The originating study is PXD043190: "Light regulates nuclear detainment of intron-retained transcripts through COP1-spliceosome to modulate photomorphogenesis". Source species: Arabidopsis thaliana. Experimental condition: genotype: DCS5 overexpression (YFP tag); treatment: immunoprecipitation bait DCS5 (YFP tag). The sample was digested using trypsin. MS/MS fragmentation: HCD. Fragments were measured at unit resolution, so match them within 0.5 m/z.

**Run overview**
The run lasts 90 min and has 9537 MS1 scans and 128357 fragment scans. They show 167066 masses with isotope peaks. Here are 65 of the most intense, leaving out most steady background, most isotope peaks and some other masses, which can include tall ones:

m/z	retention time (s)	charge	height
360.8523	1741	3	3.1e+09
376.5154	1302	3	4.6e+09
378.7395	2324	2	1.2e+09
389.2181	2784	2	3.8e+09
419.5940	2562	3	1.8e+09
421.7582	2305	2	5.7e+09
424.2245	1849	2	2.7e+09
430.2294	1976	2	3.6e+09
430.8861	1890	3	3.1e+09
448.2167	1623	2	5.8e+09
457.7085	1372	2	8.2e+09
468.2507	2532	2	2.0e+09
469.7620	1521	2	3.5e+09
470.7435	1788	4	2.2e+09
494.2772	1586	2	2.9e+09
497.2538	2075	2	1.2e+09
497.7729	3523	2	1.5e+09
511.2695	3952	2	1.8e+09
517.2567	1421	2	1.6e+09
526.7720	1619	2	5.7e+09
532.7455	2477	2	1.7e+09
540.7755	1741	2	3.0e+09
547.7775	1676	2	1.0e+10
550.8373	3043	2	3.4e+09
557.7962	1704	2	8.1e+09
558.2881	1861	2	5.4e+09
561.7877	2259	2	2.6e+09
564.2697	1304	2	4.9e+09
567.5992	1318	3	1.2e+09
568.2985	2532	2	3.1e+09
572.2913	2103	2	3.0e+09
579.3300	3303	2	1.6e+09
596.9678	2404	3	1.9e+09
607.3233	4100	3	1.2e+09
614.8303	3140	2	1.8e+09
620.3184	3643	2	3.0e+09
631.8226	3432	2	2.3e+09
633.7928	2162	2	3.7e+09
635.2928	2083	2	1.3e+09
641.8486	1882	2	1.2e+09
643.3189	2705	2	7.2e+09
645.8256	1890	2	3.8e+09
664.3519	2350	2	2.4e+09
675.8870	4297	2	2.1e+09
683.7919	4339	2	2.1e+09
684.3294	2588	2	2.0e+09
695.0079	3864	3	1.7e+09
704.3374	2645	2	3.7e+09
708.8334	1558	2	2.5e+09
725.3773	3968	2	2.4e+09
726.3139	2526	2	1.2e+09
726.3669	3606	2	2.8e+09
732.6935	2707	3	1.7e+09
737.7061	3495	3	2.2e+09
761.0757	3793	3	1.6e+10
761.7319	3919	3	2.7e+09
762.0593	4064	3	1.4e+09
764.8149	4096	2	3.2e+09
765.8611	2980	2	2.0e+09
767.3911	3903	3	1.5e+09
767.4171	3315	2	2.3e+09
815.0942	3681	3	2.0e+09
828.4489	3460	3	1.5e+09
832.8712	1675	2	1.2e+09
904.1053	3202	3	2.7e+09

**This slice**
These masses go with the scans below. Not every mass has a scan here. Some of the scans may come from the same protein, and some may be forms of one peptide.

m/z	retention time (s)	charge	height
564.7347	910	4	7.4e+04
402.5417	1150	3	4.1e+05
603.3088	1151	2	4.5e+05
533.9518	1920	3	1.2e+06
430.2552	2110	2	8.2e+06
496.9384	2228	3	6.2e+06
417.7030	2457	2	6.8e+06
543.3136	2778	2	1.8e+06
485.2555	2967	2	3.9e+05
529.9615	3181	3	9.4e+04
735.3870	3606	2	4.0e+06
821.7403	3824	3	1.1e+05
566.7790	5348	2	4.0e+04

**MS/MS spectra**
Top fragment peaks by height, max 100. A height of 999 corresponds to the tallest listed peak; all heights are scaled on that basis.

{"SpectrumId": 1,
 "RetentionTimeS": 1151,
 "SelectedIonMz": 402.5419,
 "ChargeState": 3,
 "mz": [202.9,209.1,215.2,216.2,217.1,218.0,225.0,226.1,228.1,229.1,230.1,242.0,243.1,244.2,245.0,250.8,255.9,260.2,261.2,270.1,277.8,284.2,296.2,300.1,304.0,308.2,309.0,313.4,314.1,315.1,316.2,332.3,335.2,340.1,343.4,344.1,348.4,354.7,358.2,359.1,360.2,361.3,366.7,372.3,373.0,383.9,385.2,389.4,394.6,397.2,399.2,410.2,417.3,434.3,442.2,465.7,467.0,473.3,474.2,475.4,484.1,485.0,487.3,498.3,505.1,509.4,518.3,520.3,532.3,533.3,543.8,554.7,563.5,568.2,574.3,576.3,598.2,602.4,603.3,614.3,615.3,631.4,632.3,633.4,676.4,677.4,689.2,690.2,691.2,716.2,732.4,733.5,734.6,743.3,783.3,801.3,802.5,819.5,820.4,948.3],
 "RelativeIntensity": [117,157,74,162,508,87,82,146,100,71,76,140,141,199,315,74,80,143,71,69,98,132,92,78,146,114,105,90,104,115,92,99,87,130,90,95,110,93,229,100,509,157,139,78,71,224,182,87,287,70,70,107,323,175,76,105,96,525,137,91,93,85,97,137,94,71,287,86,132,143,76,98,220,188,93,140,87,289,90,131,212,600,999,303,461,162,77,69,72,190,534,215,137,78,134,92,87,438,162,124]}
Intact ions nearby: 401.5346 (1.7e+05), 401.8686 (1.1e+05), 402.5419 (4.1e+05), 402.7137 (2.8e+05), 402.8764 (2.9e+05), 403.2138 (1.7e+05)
Peaks accounted for: 360.2: y3, 473.3: y4, 574.3: y5, 631.4: y6, 732.4: y7, 366.7: y7 2+, 245.0: y7 3+, 819.5: y8, 410.2: y8 2+, 532.3: y10 2+, 632.3: b7, 230.1: a3, 361.3: y3 isotope, 633.4: b7 isotope, 733.5: y7 isotope, 820.4: y8 isotope
Top hit: AADESTGTIGKR, almost certain, 99%
Protein: Fructose-bisphosphate aldolase 8, cytosolic (FBA8, Q9LF98) (or a close relative)

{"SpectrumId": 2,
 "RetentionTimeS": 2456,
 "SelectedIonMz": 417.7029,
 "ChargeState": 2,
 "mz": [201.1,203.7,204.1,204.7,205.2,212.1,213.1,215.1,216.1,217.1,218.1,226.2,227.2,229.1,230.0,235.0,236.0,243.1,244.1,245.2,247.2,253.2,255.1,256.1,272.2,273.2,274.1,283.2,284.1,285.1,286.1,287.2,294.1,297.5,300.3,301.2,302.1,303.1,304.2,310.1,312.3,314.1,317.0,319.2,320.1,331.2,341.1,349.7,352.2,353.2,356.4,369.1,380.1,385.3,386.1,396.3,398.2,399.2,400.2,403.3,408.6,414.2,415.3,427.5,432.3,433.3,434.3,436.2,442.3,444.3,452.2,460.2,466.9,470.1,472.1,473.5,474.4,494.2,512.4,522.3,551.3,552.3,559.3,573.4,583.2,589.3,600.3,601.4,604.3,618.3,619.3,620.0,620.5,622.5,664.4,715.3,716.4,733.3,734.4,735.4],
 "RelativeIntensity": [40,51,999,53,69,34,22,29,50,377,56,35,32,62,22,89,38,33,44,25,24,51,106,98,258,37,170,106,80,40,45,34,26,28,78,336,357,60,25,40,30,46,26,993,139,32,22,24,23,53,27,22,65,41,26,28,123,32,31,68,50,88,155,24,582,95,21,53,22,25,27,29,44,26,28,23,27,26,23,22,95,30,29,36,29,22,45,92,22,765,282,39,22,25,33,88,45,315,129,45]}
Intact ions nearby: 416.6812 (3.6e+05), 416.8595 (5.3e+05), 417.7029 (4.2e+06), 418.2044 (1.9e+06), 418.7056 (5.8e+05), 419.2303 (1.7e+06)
Peaks accounted for: 204.1: y2, 319.2: y3, 432.3: y4, 618.3: y5, 733.3: y6, 217.1: b2, 414.2: y4-H2O, 415.3: y4-NH3, 600.3: y5-H2O, 601.4: y5-NH3, 715.3: y6-H2O, 433.3: y4 isotope, 619.3: y5 isotope, 734.4: y6 isotope
Top hit: TDWLDGK, almost certain, 99%
Protein: Peptidyl-prolyl cis-trans isomerase CYP19-2 (CYP19-2, Q9SKQ0) (or a close relative)

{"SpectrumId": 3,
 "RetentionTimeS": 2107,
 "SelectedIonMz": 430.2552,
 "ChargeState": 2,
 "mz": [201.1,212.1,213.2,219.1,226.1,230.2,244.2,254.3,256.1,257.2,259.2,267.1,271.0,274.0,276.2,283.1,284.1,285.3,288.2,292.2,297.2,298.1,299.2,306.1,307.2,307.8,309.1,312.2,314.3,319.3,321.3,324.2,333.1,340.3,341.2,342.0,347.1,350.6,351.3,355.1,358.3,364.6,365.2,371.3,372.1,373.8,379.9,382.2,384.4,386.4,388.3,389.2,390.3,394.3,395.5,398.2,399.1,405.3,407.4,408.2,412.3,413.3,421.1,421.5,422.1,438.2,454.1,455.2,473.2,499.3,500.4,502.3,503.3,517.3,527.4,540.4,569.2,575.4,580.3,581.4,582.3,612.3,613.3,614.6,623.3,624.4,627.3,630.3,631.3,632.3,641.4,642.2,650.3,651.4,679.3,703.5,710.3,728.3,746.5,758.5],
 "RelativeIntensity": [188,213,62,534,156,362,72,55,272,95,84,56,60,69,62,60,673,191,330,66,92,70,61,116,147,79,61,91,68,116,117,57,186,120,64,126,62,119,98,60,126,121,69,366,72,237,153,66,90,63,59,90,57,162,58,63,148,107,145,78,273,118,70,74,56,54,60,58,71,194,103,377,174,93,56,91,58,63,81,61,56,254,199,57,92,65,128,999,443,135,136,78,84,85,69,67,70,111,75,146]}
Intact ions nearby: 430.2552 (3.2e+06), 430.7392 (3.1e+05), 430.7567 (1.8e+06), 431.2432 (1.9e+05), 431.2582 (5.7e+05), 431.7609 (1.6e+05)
Peaks accounted for: 219.1: y2, 405.3: y3, 502.3: y4, 630.3: y5, 758.5: y6, 379.9: y6 2+, 230.2: b2, 358.3: b3, 641.4: b5, 728.3: b6, 201.1: y2-H2O, 612.3: y5-H2O, 212.1: b2-H2O, 340.3: b3-H2O, 623.3: b5-H2O, 710.3: b6-H2O, 631.3: y5 isotope
Top hit: TKKPWSL, almost certain, 99%
Protein: Fructose-bisphosphate aldolase 8, cytosolic (FBA8, Q9LF98) (or a close relative)

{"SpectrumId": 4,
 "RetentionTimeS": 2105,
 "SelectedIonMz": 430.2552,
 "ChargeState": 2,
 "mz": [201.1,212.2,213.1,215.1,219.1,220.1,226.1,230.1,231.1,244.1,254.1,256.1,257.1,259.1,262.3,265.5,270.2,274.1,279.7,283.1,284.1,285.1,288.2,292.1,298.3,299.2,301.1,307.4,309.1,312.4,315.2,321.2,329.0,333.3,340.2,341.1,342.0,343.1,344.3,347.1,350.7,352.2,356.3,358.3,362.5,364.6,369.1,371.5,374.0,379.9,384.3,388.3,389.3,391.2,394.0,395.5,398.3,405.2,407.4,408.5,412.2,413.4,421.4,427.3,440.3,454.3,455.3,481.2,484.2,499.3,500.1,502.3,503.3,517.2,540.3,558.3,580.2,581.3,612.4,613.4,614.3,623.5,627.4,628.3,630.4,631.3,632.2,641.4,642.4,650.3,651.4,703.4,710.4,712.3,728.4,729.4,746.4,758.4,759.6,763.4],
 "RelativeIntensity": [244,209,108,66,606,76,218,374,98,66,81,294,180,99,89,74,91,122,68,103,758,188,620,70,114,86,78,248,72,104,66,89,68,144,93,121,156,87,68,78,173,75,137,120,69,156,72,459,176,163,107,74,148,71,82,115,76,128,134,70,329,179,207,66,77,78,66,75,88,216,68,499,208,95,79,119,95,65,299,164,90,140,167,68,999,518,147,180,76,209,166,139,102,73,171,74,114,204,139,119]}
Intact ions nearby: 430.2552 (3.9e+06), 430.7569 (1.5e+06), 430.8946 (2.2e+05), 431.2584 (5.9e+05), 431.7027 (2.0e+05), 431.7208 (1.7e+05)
Same precursor as scan 3 and at about the same time. Recurring here: that scan's b3, b5, b6, y2, y3, y4, y5 and y6.
Peaks accounted for: 219.1: y2, 405.2: y3, 502.3: y4, 630.4: y5, 758.4: y6, 230.1: b2, 358.3: b3, 455.3: b4, 641.4: b5, 728.4: b6, 201.1: y2-H2O, 484.2: y4-H2O, 612.4: y5-H2O, 212.2: b2-H2O, 340.2: b3-H2O, 341.1: b3-NH3, 710.4: b6-H2O, 427.3: a4, 421.4: precursor-H2O 2+, 503.3: y4 isotope, 631.3: y5 isotope, 642.4: b5 isotope, 729.4: b6 isotope
Top hit: TKKPWSL, almost certain, 99%
Protein: Fructose-bisphosphate aldolase 8, cytosolic (FBA8, Q9LF98) (or a close relative)

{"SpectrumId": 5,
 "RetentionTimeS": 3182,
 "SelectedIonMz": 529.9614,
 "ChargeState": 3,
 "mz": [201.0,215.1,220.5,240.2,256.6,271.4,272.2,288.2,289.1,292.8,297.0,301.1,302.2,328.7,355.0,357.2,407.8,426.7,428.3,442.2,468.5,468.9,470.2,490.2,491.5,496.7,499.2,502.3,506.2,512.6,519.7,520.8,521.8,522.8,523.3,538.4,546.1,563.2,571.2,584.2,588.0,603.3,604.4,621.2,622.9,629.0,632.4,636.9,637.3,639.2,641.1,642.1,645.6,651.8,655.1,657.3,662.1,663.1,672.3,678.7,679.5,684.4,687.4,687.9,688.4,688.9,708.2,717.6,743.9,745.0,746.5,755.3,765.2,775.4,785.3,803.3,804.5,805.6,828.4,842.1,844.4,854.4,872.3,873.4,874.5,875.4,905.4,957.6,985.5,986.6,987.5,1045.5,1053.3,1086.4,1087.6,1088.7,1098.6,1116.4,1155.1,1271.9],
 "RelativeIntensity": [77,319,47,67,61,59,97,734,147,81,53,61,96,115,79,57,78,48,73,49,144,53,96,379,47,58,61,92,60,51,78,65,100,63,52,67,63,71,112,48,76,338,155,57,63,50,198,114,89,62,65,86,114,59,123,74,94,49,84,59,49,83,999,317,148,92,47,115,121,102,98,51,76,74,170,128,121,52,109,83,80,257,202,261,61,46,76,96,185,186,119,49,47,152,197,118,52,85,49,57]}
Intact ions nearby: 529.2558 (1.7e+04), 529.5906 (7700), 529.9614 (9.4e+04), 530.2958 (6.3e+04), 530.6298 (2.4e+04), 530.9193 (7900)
Peaks accounted for: 288.2: y2, 490.2: y4, 603.3: y5, 302.2: y5 2+, 803.3: y7, 1116.4: y10, 636.9: y11 2+, 687.4: y12 2+, 743.9: y13 2+, 215.1: b2, 328.7: b6 2+, 785.3: b7, 872.3: b8, 985.5: b9, 1098.6: b10, 639.2: b6-NH3, 854.4: b8-H2O, 604.4: y5 isotope
Top hit: TITRPSESLLSDLR, almost certain, 99%
Protein: Hydroxyproline-rich glycoprotein family protein (At5g41100, A0A178UME8)

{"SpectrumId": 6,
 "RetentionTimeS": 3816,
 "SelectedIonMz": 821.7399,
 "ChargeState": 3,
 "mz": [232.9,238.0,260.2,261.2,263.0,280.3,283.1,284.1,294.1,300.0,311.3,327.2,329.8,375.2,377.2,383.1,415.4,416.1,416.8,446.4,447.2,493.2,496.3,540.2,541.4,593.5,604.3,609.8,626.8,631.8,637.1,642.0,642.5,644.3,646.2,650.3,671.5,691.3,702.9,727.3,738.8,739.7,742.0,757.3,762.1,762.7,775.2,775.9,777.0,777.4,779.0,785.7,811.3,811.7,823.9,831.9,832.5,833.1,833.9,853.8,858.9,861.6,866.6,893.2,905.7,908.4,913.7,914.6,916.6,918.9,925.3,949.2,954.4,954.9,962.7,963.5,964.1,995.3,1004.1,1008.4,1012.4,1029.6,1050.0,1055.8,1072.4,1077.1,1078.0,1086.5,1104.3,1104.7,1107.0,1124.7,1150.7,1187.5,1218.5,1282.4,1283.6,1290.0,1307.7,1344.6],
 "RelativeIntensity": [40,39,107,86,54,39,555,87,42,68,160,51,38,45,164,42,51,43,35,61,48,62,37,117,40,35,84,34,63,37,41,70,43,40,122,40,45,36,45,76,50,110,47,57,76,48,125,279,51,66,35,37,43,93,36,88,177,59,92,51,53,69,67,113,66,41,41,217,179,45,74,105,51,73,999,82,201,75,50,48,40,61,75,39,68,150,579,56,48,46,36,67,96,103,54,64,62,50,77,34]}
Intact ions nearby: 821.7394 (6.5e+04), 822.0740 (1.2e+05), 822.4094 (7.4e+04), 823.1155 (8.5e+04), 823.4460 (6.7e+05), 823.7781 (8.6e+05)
Peaks accounted for: 260.2: y2, 446.4: y3, 642.5: y5, 775.9: y13 2+, 832.5: y14 2+, 962.7: y16 2+, 1077.1: y19 2+, 311.3: b2, 540.2: b5, 283.1: a2, 541.4: b5 isotope
Top hit: YFGGDPYNPSNQDRPIPVWIK, almost certain, 99%
Protein: Dienelactone hydrolase domain-containing protein (At3g23600, A0A654FBX6)

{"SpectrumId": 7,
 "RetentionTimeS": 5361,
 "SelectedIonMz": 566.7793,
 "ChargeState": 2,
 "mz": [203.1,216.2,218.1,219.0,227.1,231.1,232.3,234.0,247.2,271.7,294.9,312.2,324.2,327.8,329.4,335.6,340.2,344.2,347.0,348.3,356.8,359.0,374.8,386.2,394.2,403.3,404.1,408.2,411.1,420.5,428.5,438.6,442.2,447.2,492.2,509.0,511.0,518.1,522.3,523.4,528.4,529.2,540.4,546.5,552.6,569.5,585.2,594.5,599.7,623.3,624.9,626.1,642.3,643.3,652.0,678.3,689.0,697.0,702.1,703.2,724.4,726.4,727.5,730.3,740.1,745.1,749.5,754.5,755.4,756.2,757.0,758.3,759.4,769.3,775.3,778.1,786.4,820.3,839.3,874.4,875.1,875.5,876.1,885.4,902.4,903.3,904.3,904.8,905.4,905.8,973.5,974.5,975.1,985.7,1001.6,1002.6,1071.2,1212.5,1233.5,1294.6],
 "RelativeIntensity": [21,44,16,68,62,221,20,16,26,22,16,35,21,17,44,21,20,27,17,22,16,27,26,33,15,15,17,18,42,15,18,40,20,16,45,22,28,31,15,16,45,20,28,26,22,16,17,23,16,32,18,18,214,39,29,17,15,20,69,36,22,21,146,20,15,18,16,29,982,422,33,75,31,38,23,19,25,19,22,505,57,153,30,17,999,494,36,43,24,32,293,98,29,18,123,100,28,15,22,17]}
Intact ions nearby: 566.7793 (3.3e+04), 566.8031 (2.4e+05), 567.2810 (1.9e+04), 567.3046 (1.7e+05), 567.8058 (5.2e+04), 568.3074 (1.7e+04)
Peaks accounted for: none
Top hit: no peptide assigned

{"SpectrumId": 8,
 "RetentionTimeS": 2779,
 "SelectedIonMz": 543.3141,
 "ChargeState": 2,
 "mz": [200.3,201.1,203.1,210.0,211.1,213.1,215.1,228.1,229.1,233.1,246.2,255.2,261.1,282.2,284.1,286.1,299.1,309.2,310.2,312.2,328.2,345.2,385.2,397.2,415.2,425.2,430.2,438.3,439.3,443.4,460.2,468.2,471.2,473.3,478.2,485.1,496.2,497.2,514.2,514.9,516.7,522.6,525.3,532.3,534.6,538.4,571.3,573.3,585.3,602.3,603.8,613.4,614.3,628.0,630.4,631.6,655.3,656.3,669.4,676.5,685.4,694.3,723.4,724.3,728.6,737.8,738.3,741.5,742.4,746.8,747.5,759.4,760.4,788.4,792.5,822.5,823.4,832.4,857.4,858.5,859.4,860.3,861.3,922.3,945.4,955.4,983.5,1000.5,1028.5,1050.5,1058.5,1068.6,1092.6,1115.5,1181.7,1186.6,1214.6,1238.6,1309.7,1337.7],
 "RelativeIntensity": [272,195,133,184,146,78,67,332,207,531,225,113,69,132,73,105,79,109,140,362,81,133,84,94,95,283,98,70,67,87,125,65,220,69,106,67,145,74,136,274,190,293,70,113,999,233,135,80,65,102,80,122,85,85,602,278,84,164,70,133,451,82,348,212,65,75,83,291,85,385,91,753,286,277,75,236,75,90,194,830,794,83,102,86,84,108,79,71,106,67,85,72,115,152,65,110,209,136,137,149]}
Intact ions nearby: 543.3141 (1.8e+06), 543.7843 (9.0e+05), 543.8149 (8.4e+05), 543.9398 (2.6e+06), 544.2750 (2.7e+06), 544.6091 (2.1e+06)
Peaks accounted for: 246.2: y2, 345.2: y3, 460.2: y4, 573.3: y5, 630.4: y6, 759.4: y7, 858.5: y8, 228.1: b2, 613.4: y6-NH3, 309.2: b3-H2O, 310.2: b3-NH3, 438.3: b4-H2O, 496.2: b5-NH3, 723.4: b7-H2O, 822.5: b8-H2O, 299.1: a3, 741.5: b7 or y7-H2O, 534.6: precursor-H2O 2+, 631.6: y6 isotope, 760.4: y7 isotope
Top hit: QVVEGLDVVK, almost certain, 99%
Protein: Peptidyl-prolyl cis-trans isomerase CYP19-2 (CYP19-2, Q9SKQ0) (or a close relative)

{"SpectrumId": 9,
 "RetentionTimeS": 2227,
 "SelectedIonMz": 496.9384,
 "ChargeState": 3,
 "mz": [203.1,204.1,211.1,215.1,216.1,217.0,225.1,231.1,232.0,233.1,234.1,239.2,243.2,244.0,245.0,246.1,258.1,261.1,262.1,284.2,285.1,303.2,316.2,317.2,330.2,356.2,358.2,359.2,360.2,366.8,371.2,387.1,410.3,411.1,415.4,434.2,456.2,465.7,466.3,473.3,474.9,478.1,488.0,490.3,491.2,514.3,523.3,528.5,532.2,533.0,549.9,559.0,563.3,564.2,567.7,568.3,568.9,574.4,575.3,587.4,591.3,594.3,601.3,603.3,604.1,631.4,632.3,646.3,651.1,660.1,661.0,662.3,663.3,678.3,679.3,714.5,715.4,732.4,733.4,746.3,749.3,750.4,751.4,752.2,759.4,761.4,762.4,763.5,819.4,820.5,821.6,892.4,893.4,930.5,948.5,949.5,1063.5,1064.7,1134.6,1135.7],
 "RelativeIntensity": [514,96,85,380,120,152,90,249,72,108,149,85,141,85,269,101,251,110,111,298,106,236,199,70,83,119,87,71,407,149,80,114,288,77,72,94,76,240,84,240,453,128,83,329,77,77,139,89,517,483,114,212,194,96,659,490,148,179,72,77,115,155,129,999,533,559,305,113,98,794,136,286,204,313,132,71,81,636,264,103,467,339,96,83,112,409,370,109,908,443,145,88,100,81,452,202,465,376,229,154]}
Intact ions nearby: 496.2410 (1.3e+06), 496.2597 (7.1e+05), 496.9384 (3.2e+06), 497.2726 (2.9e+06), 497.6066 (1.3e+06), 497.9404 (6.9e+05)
Compared with scan 1, this peptide measures about 283.19 Da heavier. Shared peaks include that scan's y4, y5, y6, y7, y7 2+, y8, y8 2+ and y10 2+.
Peaks accounted for: 303.2: y2, 360.2: y3, 473.3: y4, 574.4: y5, 631.4: y6, 732.4: y7, 366.8: y7 2+, 819.4: y8, 410.3: y8 2+, 948.5: y9, 474.9: y9 2+, 1063.5: y10, 532.2: y10 2+, 1134.6: y11, 567.7: y11 2+, 603.3: y12 2+, 660.1: y13 2+, 284.2: b3, 714.5: y7-H2O, 523.3: b6-H2O or y10-H2O 2+, 594.3: b13 2+ or y12-H2O 2+, 575.3: y5 isotope, 632.3: y6 isotope, 733.4: y7 isotope, 820.5: y8 isotope, 949.5: y9 isotope, 1064.7: y10 isotope, 1135.7: y11 isotope
Top hit: GILAADESTGTIGKR, almost certain, 99%
Protein: Fructose-bisphosphate aldolase 8, cytosolic (FBA8, Q9LF98) (or a close relative)

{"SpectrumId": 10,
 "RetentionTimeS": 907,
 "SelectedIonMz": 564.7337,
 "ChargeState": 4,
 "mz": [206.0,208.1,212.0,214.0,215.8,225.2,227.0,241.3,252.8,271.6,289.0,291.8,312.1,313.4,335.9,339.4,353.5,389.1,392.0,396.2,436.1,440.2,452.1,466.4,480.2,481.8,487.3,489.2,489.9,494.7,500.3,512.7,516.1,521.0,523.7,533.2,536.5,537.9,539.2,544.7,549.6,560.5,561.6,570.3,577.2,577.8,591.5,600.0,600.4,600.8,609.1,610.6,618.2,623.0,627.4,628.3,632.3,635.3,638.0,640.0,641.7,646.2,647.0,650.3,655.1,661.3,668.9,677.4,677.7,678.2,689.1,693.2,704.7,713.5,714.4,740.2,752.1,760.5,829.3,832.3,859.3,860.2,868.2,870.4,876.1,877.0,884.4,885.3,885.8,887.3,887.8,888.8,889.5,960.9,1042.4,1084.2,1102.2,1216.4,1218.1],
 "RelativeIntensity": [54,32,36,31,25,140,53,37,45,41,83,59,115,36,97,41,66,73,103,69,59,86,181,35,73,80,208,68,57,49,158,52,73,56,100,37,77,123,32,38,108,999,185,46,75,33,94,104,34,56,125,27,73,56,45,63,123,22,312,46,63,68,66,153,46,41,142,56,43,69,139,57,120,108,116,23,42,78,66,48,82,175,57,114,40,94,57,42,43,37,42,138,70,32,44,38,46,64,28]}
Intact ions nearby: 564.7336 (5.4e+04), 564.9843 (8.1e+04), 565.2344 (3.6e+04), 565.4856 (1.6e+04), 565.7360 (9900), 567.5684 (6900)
Peaks accounted for: none
Top hit: unknown

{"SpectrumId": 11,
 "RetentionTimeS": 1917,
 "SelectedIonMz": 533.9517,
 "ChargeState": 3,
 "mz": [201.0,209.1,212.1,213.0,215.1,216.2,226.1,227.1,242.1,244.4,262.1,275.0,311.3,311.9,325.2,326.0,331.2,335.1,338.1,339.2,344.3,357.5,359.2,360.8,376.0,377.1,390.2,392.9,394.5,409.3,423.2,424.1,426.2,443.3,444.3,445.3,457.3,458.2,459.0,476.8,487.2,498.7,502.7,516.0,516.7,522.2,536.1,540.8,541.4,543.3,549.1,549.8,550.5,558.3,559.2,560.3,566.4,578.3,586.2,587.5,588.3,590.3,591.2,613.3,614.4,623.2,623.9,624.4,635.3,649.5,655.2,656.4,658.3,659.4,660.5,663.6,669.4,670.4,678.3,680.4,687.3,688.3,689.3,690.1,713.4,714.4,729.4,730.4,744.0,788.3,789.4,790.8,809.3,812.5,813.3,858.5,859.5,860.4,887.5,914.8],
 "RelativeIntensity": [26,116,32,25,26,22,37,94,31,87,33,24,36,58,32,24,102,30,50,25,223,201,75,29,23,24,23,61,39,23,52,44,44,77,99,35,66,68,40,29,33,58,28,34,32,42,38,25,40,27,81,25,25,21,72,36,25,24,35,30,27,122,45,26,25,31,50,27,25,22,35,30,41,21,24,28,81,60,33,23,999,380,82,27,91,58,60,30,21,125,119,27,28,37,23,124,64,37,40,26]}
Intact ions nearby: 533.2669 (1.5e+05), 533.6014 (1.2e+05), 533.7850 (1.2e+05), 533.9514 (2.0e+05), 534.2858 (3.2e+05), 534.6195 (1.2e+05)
Peaks accounted for: 331.2: y3, 590.3: y6, 344.3: y7 2+, 788.3: y8, 887.5: y9, 444.3: y9 2+, 566.4: b5, 713.4: b6, 357.5: b6 2+, 812.5: b7, 209.1: b2-H2O, 687.3: y7 or y13 2+, 591.2: y6 isotope, 813.3: b7 isotope
Top hit: LLKPNM(ox)VTPGSDSPK, almost certain, 99%
Protein: Fructose-bisphosphate aldolase 8, cytosolic (FBA8, Q9LF98) (or a close relative)

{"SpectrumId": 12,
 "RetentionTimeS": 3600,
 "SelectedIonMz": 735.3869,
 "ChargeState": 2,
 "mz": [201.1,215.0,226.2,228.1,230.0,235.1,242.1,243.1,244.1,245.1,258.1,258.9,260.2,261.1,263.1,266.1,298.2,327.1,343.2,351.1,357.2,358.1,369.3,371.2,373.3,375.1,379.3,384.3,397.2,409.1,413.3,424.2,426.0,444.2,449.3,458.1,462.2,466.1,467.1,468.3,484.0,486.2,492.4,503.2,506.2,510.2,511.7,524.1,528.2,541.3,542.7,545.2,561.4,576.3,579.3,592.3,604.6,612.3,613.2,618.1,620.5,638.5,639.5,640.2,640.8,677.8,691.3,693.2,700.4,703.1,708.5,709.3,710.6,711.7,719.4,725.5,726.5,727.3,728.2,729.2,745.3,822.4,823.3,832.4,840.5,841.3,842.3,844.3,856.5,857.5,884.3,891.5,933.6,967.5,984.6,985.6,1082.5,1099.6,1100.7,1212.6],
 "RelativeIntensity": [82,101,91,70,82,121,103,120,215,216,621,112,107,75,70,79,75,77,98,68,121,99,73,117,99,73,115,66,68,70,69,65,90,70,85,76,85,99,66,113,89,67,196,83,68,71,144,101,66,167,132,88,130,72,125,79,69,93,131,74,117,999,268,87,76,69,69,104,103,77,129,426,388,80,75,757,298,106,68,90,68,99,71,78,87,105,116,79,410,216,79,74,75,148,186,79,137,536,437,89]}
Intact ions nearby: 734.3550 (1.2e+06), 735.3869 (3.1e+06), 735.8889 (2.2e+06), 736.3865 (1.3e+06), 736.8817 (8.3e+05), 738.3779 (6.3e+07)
Peaks accounted for: 373.3: y3, 444.2: y4, 638.5: y6, 725.5: y7, 856.5: y8, 984.6: y9, 1099.6: y10, 1212.6: y11, 258.1: b3, 371.2: b4, 486.2: b5, 745.3: b7, 832.4: b8, 242.1: y2-H2O, 243.1: y2-NH3, 620.5: y6-H2O, 967.5: y9-NH3, 468.3: b5-H2O, 230.0: a3, 343.2: a4, 458.1: a5, 541.3: y5 or y10-H2O 2+, 639.5: y6 isotope, 857.5: y8 isotope, 985.6: y9 isotope, 1100.7: y10 isotope
Top hit: GAEIDQMSPPALLK, almost certain, 99%
Protein: Dienelactone hydrolase domain-containing protein (At3g23600, A0A654FBX6)

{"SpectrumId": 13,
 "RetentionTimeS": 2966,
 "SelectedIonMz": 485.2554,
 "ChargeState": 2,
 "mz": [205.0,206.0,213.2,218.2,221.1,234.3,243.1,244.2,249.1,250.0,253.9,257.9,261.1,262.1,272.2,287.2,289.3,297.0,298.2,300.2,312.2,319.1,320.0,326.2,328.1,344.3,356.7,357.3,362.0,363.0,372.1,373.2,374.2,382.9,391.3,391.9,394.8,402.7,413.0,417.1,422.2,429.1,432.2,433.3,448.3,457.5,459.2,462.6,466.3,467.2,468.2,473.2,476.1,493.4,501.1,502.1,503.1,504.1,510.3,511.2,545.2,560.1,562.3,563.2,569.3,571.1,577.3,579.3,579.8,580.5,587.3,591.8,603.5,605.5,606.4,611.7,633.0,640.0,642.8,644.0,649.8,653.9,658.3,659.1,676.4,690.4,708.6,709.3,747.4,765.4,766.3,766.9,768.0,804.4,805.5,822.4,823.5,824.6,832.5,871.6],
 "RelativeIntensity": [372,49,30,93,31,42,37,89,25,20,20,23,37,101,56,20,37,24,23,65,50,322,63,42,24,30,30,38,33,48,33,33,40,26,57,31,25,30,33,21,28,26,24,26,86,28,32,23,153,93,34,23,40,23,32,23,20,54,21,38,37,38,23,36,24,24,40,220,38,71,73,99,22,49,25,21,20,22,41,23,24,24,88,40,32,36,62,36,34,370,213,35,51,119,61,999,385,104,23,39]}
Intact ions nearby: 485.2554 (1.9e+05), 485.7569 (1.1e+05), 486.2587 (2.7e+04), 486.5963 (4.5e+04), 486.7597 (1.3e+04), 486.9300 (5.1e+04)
Peaks accounted for: 218.2: y2, 319.1: y3, 466.3: y4, 579.3: y5, 765.4: y7, 822.4: y8, 205.0: b2, 262.1: b3, 504.1: b5, 448.3: y4-H2O, 562.3: y5-NH3, 690.4: y6-H2O, 747.4: y7-H2O, 804.4: y8-H2O, 244.2: b3-H2O, 766.3: y7 isotope
Top hit: FGGELFTAK, almost certain, 99%
Protein: Homogentisate 1,2-dioxygenase (HGO, Q9ZRA2)

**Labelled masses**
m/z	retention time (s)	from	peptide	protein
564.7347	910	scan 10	unlabelled	-
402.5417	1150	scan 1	AADESTGTIGKR	FBA8 (or a close relative)
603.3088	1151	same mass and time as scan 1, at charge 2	AADESTGTIGKR	FBA8 (or a close relative)
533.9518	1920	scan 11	LLKPNM(ox)VTPGSDSPK	FBA8 (or a close relative)
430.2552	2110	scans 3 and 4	TKKPWSL	FBA8 (or a close relative)
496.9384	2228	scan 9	GILAADESTGTIGKR	FBA8 (or a close relative)
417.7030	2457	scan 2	TDWLDGK	CYP19-2 (or a close relative)
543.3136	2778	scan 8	QVVEGLDVVK	CYP19-2 (or a close relative)
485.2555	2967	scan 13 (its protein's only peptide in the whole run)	FGGELFTAK	HGO (rests on one peptide)
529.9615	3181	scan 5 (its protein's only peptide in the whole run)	TITRPSESLLSDLR	Hydroxyproline-rich glycoprotein family protein (A0A178UME8) (rests on one peptide)
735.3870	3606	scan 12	GAEIDQMSPPALLK	Dienelactone hydrolase domain-containing protein (A0A654FBX6)
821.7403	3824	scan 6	YFGGDPYNPSNQDRPIPVWIK	Dienelactone hydrolase domain-containing protein (A0A654FBX6)
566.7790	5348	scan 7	unlabelled	-

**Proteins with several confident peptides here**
- Scans 1, 3, 4, 9 and 11: 4 peptides of Fructose-bisphosphate aldolase 8, cytosolic (FBA8, Q9LF98). These scans cover residues 25-39, 223-237 and 286-292 of its 358 residues. Each could also come from a close relative.
- Scans 2 and 8: 2 peptides of Peptidyl-prolyl cis-trans isomerase CYP19-2 (CYP19-2, Q9SKQ0). These scans cover residues 127-133 and 139-148 of its 174 residues. Each could also come from a close relative.
- Scans 6 and 12: 2 peptides of Dienelactone hydrolase domain-containing protein (At3g23600, A0A654FBX6). These scans cover residues 75-95 and 169-182 of its 239 residues.